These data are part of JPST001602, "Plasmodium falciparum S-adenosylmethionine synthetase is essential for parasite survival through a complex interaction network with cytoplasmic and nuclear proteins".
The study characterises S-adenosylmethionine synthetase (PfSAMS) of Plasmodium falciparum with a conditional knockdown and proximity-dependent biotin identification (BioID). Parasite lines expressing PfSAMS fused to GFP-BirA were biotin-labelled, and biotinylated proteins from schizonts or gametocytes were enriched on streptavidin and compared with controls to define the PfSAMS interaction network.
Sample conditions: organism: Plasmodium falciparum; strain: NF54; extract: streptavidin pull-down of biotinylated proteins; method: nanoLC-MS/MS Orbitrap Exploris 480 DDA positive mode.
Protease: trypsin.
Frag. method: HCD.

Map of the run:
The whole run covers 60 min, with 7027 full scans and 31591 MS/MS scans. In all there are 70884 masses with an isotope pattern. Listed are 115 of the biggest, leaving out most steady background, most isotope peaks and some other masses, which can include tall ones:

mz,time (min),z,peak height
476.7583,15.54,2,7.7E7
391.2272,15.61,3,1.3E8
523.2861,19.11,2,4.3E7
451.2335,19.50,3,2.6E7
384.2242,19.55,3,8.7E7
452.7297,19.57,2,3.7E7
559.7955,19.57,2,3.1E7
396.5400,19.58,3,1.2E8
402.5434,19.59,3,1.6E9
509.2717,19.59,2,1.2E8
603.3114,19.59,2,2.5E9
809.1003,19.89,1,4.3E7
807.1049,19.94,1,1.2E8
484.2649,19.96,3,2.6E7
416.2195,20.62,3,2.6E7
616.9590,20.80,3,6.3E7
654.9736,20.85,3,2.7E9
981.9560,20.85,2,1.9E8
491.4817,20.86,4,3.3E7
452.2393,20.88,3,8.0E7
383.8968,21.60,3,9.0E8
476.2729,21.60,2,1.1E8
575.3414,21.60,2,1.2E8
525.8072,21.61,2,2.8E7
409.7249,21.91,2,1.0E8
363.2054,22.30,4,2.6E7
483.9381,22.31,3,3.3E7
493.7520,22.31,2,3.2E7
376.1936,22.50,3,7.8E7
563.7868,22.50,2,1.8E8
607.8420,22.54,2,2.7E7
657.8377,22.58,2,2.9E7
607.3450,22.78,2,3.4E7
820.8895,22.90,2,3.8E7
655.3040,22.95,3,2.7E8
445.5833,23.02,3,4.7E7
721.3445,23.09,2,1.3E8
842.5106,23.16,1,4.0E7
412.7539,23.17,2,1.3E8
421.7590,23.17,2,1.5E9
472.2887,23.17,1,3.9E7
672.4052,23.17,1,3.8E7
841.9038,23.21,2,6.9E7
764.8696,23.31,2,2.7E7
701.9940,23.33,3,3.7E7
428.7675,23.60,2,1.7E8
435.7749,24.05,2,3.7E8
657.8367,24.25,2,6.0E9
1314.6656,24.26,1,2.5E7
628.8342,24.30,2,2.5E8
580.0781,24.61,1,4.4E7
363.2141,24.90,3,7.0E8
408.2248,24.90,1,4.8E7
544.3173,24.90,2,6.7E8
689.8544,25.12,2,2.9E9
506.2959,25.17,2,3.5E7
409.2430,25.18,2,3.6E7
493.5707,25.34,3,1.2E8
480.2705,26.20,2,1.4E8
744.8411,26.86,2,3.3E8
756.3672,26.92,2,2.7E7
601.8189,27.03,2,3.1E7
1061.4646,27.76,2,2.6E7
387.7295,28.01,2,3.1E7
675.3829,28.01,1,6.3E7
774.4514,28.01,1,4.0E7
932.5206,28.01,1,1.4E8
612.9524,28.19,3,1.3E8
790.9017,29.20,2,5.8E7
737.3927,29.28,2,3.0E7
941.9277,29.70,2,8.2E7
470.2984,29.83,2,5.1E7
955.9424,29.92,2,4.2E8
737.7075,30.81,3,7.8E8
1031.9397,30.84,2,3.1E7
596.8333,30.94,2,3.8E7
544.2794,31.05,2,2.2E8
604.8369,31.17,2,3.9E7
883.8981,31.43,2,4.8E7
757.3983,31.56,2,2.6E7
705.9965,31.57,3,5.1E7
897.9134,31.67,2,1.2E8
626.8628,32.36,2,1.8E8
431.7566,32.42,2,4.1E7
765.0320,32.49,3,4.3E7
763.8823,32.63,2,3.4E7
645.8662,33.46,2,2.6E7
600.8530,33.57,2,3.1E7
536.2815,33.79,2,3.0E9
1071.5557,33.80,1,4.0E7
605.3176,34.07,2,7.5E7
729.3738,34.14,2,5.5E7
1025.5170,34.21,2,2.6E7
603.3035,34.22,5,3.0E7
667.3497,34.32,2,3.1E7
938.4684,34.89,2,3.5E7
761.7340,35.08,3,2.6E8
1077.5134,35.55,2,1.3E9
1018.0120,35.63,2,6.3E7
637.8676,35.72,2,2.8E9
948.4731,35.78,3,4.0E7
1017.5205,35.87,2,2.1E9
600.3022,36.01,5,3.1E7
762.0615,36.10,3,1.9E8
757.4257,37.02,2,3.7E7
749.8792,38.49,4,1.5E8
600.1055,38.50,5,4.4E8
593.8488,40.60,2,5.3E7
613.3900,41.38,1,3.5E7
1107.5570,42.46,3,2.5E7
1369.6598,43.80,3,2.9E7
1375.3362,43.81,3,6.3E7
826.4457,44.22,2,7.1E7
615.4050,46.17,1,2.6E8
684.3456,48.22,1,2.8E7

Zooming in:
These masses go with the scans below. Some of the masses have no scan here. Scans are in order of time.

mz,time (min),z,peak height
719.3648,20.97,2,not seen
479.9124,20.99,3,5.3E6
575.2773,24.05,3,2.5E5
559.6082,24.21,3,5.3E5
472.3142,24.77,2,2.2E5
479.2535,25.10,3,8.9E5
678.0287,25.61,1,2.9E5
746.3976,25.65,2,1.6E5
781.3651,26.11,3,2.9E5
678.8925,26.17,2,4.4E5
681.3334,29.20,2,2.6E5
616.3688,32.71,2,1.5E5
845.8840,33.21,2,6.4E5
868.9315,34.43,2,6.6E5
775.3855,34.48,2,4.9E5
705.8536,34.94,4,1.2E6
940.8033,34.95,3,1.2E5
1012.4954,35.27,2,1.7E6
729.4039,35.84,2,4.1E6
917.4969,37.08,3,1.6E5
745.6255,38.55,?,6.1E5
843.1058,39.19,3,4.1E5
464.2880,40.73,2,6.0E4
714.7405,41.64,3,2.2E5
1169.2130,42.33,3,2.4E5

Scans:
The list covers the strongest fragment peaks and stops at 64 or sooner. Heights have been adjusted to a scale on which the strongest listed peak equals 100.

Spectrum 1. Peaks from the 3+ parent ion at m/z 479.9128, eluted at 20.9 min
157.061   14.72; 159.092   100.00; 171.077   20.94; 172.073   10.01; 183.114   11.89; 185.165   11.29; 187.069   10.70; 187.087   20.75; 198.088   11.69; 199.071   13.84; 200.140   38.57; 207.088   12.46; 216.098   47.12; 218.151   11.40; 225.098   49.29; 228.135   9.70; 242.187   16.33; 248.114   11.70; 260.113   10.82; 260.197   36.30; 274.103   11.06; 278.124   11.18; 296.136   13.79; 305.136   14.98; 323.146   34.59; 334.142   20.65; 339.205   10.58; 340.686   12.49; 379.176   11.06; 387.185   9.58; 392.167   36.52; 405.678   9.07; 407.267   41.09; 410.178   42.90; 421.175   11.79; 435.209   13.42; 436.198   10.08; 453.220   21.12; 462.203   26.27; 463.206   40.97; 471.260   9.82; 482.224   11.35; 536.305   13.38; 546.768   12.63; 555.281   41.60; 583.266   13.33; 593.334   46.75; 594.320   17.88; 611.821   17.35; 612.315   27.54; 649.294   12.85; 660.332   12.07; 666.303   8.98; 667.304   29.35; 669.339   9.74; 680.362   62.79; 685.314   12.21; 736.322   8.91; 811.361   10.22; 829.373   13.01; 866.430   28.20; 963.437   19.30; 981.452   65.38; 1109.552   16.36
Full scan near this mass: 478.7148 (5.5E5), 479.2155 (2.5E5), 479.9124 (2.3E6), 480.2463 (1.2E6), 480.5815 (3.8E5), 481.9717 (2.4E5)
Candidates:
#1 TNIKDGESGEFLK (high, 99%)
Assignments: 198.088 b2-H2O | 199.071 b2-NH3 | 216.098 b2 | 242.187 y2-H2O | 260.197 y2 | 274.103 int(GES) | 334.142 int(GEF) | 340.686 y6^2 | 407.267 y3 | 421.175 int(SGEF) | 471.260 int(NIKD) | 482.224 y9-H2O^2 | 536.305 y4 | 546.768 y10-NH3^2 | 555.281 y10^2 | 593.334 y5 | 611.821 y11^2 | 660.332 y12-NH3^2 | 680.362 y6 | 866.430 y8 | 963.437 y9-H2O | 981.452 y9 | 1109.552 y10

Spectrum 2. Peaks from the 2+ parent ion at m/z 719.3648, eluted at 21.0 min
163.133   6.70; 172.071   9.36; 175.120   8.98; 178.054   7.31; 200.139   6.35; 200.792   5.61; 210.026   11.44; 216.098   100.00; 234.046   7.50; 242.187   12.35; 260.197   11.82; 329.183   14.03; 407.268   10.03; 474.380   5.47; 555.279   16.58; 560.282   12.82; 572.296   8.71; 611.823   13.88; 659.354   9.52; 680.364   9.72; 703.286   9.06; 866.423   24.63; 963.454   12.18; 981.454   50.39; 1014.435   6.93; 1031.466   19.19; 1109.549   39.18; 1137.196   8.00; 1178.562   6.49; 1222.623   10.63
The same neutral mass as scan 1, in a different charge state and at about the same time. Recurring here: scan 1's y2, y3, y6, y8, y9, y10, y10^2 and y11^2.
Candidates:
#1 TNIKDGESGEFLK (high, 99%)
Assignments: 216.098 b2 | 242.187 y2-H2O | 260.197 y2 | 329.183 b3 | 407.268 y3 | 555.279 y10^2 | 611.823 y11^2 | 680.364 y6 | 866.423 y8 | 963.454 y9-H2O | 981.454 y9 | 1014.435 b10-NH3 | 1031.466 b10 | 1109.549 y10 | 1222.623 y11

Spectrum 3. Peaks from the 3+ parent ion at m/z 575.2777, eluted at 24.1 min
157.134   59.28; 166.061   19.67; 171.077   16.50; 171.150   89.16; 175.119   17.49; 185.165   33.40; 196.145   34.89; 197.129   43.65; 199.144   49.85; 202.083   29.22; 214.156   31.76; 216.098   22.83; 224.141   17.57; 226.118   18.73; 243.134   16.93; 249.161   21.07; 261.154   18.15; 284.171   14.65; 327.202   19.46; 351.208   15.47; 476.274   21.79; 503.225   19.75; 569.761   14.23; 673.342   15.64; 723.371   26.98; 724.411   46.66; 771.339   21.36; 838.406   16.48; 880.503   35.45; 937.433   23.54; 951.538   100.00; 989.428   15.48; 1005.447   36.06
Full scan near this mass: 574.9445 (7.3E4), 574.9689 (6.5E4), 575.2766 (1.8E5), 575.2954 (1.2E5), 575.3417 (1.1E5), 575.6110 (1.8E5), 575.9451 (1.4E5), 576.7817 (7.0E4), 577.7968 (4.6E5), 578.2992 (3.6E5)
Candidates: none found

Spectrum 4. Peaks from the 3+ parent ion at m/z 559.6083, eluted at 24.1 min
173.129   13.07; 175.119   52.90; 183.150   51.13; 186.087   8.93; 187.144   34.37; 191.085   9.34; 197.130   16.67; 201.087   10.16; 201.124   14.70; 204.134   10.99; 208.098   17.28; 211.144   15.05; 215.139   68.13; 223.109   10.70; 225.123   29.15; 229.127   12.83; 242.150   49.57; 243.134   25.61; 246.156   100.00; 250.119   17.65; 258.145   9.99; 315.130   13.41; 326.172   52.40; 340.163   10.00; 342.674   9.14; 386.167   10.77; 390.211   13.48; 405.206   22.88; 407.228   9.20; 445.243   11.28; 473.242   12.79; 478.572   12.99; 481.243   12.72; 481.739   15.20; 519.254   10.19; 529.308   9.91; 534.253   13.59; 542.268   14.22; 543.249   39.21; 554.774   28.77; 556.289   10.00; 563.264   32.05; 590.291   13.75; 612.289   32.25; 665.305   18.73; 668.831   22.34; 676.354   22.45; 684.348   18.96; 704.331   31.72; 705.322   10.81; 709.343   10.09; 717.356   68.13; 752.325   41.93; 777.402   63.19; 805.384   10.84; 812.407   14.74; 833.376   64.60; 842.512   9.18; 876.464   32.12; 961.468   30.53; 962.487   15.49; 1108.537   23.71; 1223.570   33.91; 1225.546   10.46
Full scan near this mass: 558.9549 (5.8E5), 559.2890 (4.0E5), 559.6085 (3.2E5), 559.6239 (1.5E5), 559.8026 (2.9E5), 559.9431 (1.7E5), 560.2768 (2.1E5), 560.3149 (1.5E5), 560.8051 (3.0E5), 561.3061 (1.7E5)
Candidates:
#1 FSAHIQQLSMESNGK (fairly high, 90%)
Assignments: 204.134 y2 | 342.674 b6^2 | 405.206 y4 | 534.253 y5 | 556.289 b5 | 684.348 b6 | 752.325 y7 | 812.407 b7
Probably mixed in: LQPLDFKENAEQSR (3+, m/z 558.95): 175.119 y1 | 242.150 b2 | 390.211 y3 | 519.254 y4 | 590.291 y5 | 704.331 y6 | 833.376 y7 | 961.468 y8 | 1108.537 y9 | 1223.570 y10

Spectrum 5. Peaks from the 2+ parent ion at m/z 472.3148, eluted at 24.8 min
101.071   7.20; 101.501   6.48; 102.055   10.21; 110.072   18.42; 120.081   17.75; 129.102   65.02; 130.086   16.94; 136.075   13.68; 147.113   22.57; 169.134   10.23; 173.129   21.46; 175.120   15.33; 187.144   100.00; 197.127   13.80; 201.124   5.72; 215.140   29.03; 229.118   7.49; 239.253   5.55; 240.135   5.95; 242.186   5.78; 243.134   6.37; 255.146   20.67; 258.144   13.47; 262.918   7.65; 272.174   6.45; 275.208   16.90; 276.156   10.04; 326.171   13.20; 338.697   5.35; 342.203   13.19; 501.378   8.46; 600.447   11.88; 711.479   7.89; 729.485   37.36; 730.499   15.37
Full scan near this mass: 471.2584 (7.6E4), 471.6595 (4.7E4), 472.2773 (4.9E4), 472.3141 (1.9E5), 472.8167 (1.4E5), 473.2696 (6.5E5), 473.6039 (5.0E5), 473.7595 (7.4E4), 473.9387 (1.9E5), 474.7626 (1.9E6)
Candidates:
#1 TLEVLLKK (high, 99%)
Assignments: 102.055 Imm-E | 129.102 y1-H2O | 130.086 y1-NH3 | 147.113 y1 | 187.144 a2 | 197.127 b2-H2O | 201.124 int(EV-CO) | 215.140 b2 | 229.118 int(EV) | 242.186 int(LK) | 243.134 int(LE) | 275.208 y2 | 326.171 b3-H2O | 342.203 int(LEV) | 501.378 y4 | 600.447 y5 | 711.479 y6-H2O | 729.485 y6

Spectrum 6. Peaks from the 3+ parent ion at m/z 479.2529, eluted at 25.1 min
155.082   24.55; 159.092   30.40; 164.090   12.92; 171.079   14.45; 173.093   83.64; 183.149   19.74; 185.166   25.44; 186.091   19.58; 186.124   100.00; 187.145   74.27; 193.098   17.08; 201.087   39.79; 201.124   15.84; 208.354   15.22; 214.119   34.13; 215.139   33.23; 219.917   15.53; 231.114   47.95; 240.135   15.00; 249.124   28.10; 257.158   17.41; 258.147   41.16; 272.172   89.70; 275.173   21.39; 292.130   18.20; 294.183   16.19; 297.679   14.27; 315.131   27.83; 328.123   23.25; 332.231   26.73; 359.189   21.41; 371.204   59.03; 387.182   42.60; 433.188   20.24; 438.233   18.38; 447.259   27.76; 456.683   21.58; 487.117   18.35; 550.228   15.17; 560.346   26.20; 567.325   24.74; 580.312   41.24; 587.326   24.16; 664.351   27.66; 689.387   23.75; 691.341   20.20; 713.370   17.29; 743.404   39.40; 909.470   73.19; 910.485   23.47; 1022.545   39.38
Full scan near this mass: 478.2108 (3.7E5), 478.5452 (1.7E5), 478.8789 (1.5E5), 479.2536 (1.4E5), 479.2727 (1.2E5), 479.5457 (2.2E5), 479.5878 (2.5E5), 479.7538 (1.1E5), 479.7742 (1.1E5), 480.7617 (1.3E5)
Candidates:
#1 AENVLGYELN[Deamidated]GKK (high, 99%)
Assignments: 173.093 a2 | 201.087 b2 | 315.131 b3 | 332.231 y3 | 447.259 y4 | 560.346 y5 | 689.387 y6 | 909.470 y8 | 1022.545 y9

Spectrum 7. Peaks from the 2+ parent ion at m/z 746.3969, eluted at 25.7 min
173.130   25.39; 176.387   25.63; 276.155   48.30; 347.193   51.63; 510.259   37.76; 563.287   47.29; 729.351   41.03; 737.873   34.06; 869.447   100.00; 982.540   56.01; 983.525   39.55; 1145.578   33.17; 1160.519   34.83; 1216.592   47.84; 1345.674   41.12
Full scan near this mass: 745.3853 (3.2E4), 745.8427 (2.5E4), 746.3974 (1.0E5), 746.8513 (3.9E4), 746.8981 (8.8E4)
Candidates:
#1 RLDNELQLYAEK (fairly high, 90%)
Assignments: 276.155 y2 | 347.193 y3 | 510.259 y4 | 737.873 p-NH3^2 | 869.447 b7 | 982.540 b8 | 1345.674 b11

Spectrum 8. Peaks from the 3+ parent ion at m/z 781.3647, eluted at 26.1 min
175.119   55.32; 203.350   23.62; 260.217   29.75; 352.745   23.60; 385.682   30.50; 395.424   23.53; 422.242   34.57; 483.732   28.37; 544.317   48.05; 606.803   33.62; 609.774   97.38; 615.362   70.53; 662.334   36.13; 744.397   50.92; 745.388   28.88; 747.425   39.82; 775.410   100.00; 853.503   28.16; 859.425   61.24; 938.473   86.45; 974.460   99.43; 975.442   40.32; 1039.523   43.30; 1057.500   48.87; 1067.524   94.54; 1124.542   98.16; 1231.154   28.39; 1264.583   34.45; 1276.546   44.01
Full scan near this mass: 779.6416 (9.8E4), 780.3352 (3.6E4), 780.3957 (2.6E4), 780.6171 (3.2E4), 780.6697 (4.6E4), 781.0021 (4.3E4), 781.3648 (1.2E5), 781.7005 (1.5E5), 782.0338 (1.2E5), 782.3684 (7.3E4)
Candidates:
#1 YRVENLYEGPM[Oxidation]DDEAANAIR (high, 99%)
Assignments: 175.119 y1 | 544.317 y5 | 609.774 y11^2 | 615.362 y6 | 662.334 b5 | 744.397 y7 | 775.410 b6 | 859.425 y8 | 938.473 b7 | 974.460 y9 | 1039.523 a8 | 1067.524 b8 | 1124.542 b9

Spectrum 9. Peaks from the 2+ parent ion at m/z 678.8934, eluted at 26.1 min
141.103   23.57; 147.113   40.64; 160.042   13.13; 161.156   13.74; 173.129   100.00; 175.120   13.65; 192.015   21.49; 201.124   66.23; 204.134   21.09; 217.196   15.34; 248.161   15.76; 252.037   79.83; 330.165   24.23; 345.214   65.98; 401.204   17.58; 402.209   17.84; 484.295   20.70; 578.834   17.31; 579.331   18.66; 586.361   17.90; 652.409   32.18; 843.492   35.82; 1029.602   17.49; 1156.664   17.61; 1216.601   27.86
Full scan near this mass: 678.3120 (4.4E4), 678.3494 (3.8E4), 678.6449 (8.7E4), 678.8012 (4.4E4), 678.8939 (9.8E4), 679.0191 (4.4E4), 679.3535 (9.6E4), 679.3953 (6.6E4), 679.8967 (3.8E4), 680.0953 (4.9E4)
Candidates:
#1 SLEALKELQPTK (high, 99%)
Assignments: 147.113 y1 | 173.129 a2 | 201.124 b2 | 248.161 y2 | 330.165 b3 | 345.214 y3 | 401.204 b4 | 578.834 y10^2 | 579.331 y10^2+i | 586.361 y5 | 843.492 y7 | 1156.664 y10

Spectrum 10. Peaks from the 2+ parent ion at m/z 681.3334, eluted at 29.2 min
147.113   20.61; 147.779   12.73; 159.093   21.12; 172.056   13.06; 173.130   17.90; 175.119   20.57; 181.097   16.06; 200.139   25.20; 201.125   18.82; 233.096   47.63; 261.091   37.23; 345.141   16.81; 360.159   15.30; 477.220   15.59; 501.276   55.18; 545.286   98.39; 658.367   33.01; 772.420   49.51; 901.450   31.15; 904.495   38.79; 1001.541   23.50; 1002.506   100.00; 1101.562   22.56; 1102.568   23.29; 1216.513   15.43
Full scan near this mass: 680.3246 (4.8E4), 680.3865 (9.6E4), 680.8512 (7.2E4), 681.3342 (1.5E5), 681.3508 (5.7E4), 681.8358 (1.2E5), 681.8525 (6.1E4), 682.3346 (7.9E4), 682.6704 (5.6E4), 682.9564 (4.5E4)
Candidates:
#1 EMVTENLPC[Carbamidomethyl]LR (high, 99%)
Assignments: 173.130 int(VT-CO) | 175.119 y1 | 201.125 int(VT) | 233.096 a2 | 261.091 b2 | 345.141 int(TEN) | 360.159 b3 | 545.286 y4 | 658.367 y5 | 772.420 y6 | 901.450 y7 | 1002.506 y8 | 1101.562 y9 | 1102.568 y9+i

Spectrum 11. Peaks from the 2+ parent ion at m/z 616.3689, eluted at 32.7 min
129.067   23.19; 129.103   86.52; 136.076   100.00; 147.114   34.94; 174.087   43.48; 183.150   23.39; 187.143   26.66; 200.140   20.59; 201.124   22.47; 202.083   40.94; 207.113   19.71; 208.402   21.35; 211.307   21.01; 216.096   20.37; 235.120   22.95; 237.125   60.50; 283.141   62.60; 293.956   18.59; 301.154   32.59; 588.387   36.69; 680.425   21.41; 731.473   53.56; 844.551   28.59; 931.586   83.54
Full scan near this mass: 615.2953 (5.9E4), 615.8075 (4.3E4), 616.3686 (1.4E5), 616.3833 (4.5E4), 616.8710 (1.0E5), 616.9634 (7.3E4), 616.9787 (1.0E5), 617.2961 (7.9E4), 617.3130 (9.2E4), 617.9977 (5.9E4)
Candidates:
#1 NSVSLGSIIITK (fairly high, 90%)
Assignments: 129.103 y1-H2O | 147.114 y1 | 174.087 a2 | 201.124 int(SL) | 202.083 b2 | 283.141 b3-H2O | 301.154 b3 | 731.473 y7 | 844.551 y8 | 931.586 y9

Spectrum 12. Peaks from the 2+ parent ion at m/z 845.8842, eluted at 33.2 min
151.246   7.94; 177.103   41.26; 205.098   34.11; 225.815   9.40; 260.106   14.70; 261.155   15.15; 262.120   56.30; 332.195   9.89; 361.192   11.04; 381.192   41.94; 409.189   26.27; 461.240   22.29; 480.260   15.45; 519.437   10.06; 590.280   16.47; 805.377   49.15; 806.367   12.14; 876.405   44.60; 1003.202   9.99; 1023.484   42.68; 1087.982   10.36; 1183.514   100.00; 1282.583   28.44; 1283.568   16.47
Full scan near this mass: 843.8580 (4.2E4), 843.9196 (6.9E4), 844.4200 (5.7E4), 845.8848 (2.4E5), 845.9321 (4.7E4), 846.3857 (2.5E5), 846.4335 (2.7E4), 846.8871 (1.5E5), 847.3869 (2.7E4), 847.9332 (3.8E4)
Candidates:
#1 GFGFVC[Carbamidomethyl]FASQEEANK (high, 99%)
Assignments: 177.103 a2 | 205.098 b2 | 260.106 int(VC[Carbamidomethyl]) | 261.155 y2 | 262.120 b3 | 332.195 y3 | 381.192 a4 | 409.189 b4 | 461.240 y4 | 590.280 y5 | 805.377 y7 | 876.405 y8 | 1023.484 y9 | 1183.514 y10 | 1282.583 y11

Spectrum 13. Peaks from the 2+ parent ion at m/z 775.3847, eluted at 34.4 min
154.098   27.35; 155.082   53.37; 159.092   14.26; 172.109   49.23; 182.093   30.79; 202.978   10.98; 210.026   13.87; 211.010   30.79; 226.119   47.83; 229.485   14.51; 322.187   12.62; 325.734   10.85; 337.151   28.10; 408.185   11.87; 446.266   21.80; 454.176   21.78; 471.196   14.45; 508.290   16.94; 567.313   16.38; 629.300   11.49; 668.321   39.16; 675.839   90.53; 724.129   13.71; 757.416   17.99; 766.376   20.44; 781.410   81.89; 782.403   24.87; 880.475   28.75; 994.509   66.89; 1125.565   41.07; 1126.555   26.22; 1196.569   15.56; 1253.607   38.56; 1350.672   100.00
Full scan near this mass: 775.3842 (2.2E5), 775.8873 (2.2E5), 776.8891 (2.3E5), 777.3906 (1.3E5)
Candidates:
#1 QAPGAMNVLC[Carbamidomethyl]GLYR (high, 99%)
Assignments: 155.082 int(PG) | 172.109 a2 | 182.093 b2-H2O | 226.119 int(APG) | 337.151 b4-NH3 | 408.185 b5-NH3 | 508.290 y4 | 668.321 y5 | 675.839 y12^2 | 766.376 p-H2O^2 | 781.410 y6 | 880.475 y7 | 994.509 y8 | 1125.565 y9 | 1253.607 y11 | 1350.672 y12

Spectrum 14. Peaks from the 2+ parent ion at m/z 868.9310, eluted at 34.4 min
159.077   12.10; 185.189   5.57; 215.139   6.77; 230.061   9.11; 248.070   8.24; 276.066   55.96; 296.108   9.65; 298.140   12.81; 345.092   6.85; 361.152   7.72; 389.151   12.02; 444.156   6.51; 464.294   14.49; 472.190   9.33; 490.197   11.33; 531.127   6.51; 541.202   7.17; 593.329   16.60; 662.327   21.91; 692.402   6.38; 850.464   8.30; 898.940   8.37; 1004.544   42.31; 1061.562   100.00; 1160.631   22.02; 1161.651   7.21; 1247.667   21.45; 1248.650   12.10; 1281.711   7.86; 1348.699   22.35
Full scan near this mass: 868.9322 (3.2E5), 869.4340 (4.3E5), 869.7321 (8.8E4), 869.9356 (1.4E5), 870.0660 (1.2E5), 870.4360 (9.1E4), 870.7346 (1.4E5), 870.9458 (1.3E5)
Candidates:
#1 N[Deamidated]C[Carbamidomethyl]ITSVGPGSAVEFGLK (high, 99%)
Assignments: 159.077 int(SA) | 215.139 int(IT) | 248.070 a2 | 276.066 b2 | 361.152 a3 | 389.151 b3 | 464.294 y4 | 472.190 b4-H2O | 490.197 b4 | 593.329 y5 | 692.402 y6 | 850.464 y8 | 1004.544 y10 | 1061.562 y11 | 1160.631 y12 | 1247.667 y13 | 1348.699 y14

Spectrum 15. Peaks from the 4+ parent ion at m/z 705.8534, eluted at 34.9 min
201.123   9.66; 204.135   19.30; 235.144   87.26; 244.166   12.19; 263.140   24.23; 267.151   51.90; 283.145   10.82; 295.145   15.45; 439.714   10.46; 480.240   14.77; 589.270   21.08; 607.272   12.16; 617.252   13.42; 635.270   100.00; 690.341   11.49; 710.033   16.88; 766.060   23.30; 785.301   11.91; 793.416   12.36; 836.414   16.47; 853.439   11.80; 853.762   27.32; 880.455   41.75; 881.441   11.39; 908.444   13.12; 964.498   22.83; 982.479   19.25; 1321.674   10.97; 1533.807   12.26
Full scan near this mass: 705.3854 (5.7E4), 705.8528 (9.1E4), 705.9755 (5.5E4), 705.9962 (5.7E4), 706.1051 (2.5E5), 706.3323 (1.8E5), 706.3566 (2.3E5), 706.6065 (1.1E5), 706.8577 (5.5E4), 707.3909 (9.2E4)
Candidates:
#1 VYFDPAHESGAINVNEIKENIFEGK (fairly high, 90%)
Assignments: 204.135 y2 | 235.144 a2 | 263.140 b2 | 480.240 y4 | 690.341 y6-NH3 | 710.033 y19^3 | 766.060 y21^3 | 836.414 y7 | 853.439 y23^3 | 964.498 y8 | 1533.807 y13

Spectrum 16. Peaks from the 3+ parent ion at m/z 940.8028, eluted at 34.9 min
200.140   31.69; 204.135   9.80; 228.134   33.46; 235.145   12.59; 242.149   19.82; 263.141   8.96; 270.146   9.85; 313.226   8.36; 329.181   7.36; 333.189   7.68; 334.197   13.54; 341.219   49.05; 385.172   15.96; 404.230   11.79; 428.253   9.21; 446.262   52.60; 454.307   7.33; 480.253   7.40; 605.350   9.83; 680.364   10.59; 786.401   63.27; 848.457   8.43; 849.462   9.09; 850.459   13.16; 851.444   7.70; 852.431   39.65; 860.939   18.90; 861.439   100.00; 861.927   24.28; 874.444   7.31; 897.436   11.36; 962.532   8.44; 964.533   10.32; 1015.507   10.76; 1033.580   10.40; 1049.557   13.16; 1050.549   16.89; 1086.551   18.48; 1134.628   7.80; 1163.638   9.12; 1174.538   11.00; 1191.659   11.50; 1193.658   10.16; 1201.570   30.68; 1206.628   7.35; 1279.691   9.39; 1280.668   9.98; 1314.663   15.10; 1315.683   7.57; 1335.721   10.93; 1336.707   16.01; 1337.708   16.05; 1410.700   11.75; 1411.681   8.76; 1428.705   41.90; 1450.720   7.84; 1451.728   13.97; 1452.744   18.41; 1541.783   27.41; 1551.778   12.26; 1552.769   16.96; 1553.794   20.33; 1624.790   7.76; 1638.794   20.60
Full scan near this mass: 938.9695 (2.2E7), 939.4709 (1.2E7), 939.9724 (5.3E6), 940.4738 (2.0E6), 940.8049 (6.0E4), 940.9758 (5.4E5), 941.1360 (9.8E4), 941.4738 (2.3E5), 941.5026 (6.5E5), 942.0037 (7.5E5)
Candidates:
#1 VYFDPAHESGAINVNEIKENIFEGK (low, 60%)
#2 other (low, 40%)
Assignments: 204.135 y2 | 235.145 a2 | 263.141 b2 | 480.253 y4 | 850.459 y15-H2O^2 | 964.533 y8 | 1174.538 b11 | 1206.628 y10 | 1410.700 p^2

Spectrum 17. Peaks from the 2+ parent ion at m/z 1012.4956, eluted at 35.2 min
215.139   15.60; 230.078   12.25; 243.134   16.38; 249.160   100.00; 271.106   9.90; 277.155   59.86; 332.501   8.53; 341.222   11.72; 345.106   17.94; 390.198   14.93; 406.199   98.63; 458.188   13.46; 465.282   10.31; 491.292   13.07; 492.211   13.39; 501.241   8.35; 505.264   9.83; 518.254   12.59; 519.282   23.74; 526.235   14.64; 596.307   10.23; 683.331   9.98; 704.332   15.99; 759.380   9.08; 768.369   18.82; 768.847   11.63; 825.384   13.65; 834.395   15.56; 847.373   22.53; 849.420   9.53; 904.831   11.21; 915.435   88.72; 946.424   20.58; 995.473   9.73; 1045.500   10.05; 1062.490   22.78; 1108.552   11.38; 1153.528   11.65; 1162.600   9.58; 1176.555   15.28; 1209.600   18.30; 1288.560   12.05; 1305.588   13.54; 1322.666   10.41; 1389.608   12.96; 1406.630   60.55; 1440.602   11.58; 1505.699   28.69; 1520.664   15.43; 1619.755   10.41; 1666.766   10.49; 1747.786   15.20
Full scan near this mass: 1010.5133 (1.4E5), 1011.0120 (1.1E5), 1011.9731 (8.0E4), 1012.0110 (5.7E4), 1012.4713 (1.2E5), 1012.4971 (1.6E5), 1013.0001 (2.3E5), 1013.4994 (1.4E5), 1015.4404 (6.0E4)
Candidates:
#1 YIEIVTENFPNWQNKE (high, 99%)
Assignments: 215.139 int(IE-CO) | 243.134 int(IE) | 249.160 a2 | 277.155 b2 | 390.198 y3 | 406.199 b3 | 492.211 int(TENF) | 518.254 y4 | 519.282 b4 | 704.332 y5 | 915.435 y7 | 1062.490 y8 | 1176.555 y9 | 1288.560 y10-NH3 | 1305.588 y10 | 1389.608 y11-NH3 | 1406.630 y11 | 1505.699 y12

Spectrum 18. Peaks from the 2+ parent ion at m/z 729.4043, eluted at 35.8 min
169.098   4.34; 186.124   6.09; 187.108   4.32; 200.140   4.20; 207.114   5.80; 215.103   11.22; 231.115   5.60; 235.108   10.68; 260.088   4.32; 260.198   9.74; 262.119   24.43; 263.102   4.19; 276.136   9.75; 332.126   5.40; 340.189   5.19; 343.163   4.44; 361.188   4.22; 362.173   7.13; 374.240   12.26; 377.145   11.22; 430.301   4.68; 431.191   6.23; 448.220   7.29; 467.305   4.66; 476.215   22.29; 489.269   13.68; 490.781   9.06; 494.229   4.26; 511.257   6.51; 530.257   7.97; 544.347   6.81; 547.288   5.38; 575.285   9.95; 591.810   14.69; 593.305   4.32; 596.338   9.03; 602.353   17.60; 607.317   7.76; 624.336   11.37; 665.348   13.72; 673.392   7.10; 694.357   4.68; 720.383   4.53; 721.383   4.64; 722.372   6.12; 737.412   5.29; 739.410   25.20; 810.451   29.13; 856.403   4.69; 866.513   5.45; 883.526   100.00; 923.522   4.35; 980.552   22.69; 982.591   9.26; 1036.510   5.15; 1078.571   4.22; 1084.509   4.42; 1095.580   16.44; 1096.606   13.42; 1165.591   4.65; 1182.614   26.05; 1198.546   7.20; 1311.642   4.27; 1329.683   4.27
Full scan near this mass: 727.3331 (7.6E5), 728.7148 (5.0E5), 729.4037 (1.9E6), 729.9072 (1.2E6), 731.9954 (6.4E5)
Candidates:
#1 VDFNVPIENGIIK (high, 99%)
Assignments: 187.108 a2 | 215.103 b2 | 260.198 y2 | 340.189 int(PIE) | 361.188 int(FNV) | 362.173 b3 | 377.145 int(DFN) | 430.301 y4 | 448.220 a4 | 476.215 b4 | 544.347 y5 | 547.288 a5 | 575.285 b5 | 624.336 int(PIENGI) | 673.392 y6 | 883.526 y8 | 982.591 y9

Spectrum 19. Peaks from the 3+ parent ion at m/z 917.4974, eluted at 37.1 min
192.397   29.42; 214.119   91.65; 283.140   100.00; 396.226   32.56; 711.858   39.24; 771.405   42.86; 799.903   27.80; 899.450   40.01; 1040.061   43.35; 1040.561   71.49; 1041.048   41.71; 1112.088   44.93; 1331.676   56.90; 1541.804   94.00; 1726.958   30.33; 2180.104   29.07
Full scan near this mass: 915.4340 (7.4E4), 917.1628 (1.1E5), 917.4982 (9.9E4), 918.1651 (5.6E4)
Candidates:
#1 NVSIIGSPLAAGQPLGGVQLAC[Carbamidomethyl]DDLRK selected as M+1 (low, 60%)
#2 other (low, 40%)
Assignments: 214.119 b2 | 283.140 b3-H2O | 396.226 b4-H2O | 771.405 y14^2 | 899.450 y17^2 | 1040.061 y20^2 | 1040.561 y20^2+i | 1112.088 y22^2 | 1331.676 y12 | 1541.804 y14

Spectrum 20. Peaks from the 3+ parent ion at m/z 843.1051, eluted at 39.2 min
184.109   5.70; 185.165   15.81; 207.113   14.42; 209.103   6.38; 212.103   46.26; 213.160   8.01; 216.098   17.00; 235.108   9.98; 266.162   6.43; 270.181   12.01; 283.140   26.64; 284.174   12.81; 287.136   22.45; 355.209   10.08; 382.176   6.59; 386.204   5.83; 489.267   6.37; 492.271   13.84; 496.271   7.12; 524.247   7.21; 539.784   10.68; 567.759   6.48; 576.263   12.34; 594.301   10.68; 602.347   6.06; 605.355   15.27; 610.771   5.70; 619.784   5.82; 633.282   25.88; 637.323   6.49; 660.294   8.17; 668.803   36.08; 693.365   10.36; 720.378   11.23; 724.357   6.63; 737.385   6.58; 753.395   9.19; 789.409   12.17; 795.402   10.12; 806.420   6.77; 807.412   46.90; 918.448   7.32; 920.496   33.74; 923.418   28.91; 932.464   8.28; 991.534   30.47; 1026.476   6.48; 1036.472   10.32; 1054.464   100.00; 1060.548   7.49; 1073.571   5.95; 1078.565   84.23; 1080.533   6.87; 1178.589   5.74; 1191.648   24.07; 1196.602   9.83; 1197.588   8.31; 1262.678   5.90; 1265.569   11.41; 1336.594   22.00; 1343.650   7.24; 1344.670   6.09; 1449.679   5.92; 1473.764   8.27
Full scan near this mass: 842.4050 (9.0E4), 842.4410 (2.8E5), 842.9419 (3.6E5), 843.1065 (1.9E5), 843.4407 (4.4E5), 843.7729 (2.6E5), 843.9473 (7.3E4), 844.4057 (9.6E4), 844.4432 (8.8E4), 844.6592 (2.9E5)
Candidates:
#1 AYFLDGSLLKETGTLESQLEANK (low, 60%)
#2 other (low, 40%)
Assignments: 207.113 a2 | 235.108 b2 | 382.176 b3 | 386.204 y7-H2O^2 | 637.323 y12-NH3^2 | 789.409 y7 | 918.448 y8 | 1073.571 y20^2

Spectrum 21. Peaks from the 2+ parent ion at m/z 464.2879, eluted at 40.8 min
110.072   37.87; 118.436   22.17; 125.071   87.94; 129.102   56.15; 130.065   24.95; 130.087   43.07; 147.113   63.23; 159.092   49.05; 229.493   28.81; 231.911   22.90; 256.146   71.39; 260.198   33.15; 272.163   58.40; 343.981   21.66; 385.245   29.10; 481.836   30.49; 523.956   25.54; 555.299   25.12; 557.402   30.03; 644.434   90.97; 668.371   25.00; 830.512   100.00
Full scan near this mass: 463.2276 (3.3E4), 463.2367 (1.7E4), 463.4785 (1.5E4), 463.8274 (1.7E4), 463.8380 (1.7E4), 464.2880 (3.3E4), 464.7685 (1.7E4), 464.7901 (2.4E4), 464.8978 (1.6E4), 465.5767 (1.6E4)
Candidates:
#1 PWSLALLK (high, 99%)
Assignments: 129.102 y1-H2O | 130.087 y1-NH3 | 147.113 y1 | 159.092 Imm-W | 256.146 a2 | 260.198 y2 | 272.163 int(SLA) | 385.245 int(SLAL) | 555.299 b5 | 557.402 y5 | 644.434 y6 | 668.371 b6 | 830.512 y7

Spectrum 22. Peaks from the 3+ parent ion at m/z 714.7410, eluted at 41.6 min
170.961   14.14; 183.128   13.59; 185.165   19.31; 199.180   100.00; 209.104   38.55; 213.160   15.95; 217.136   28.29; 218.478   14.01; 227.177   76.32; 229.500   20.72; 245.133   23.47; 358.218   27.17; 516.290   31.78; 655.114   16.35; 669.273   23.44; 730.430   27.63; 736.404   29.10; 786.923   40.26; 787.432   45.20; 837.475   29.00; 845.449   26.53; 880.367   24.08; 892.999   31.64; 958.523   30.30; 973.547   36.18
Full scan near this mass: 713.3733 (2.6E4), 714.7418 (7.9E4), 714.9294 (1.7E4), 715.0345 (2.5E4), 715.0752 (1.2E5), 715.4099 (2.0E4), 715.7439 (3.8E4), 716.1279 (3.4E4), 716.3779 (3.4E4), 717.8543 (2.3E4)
Candidates:
#1 LIMLVTGVDNIKDTIPFPR (fairly high, 90%)
Assignments: 185.165 int(LV-CO) | 199.180 a2 | 213.160 int(LV) | 217.136 int(IM-CO) | 227.177 b2 | 245.133 int(IM) | 358.218 b3 | 516.290 y4 | 730.430 y6 | 736.404 y13^2 | 786.923 y14^2 | 787.432 y14^2+i | 845.449 y7 | 892.999 y16^2 | 958.523 y17^2 | 973.547 y8

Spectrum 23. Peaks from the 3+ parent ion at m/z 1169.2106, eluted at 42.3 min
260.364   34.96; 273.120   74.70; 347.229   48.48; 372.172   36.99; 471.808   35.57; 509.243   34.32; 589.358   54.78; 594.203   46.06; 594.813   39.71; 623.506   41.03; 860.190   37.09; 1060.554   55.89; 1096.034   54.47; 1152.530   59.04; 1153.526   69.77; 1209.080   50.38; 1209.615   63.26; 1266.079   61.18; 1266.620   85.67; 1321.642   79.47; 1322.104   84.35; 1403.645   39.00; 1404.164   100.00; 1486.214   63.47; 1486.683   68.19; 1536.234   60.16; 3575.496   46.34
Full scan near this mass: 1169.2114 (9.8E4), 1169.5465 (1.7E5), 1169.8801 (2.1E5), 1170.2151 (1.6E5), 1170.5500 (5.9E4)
Candidates:
#1 GNTYTYFQNIDEDADDNDLLKNVEELESLK (fairly high, 90%)
Assignments: 273.120 b3 | 347.229 y3 | 589.358 y5 | 1060.554 y9 | 1152.530 y20^2 | 1209.080 y21^2 | 1266.079 y22^2 | 1321.642 y23-NH3^2 | 1403.645 y24^2

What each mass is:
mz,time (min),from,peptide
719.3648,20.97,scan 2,TNIKDGESGEFLK
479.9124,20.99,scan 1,TNIKDGESGEFLK
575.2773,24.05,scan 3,unlabelled
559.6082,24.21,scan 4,FSAHIQQLSMESNGK
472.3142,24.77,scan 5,TLEVLLKK
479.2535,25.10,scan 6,AENVLGYELN[Deamidated]GKK
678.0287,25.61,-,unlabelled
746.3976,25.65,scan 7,RLDNELQLYAEK
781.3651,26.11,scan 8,YRVENLYEGPM[Oxidation]DDEAANAIR
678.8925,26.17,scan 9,SLEALKELQPTK
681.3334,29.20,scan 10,EMVTENLPC[Carbamidomethyl]LR
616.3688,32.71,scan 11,NSVSLGSIIITK
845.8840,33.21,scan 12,GFGFVC[Carbamidomethyl]FASQEEANK
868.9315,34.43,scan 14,N[Deamidated]C[Carbamidomethyl]ITSVGPGSAVEFGLK
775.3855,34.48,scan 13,QAPGAMNVLC[Carbamidomethyl]GLYR
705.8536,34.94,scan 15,VYFDPAHESGAINVNEIKENIFEGK
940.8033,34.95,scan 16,VYFDPAHESGAINVNEIKENIFEGK (uncertain)
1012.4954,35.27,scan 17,YIEIVTENFPNWQNKE
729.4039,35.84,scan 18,VDFNVPIENGIIK
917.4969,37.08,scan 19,NVSIIGSPLAAGQPLGGVQLAC[Carbamidomethyl]DDLRK selected as M+1 (uncertain)
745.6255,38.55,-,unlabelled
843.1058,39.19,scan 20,AYFLDGSLLKETGTLESQLEANK (uncertain)
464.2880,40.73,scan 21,PWSLALLK
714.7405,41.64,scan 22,LIMLVTGVDNIKDTIPFPR
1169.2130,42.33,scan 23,GNTYTYFQNIDEDADDNDLLKNVEELESLK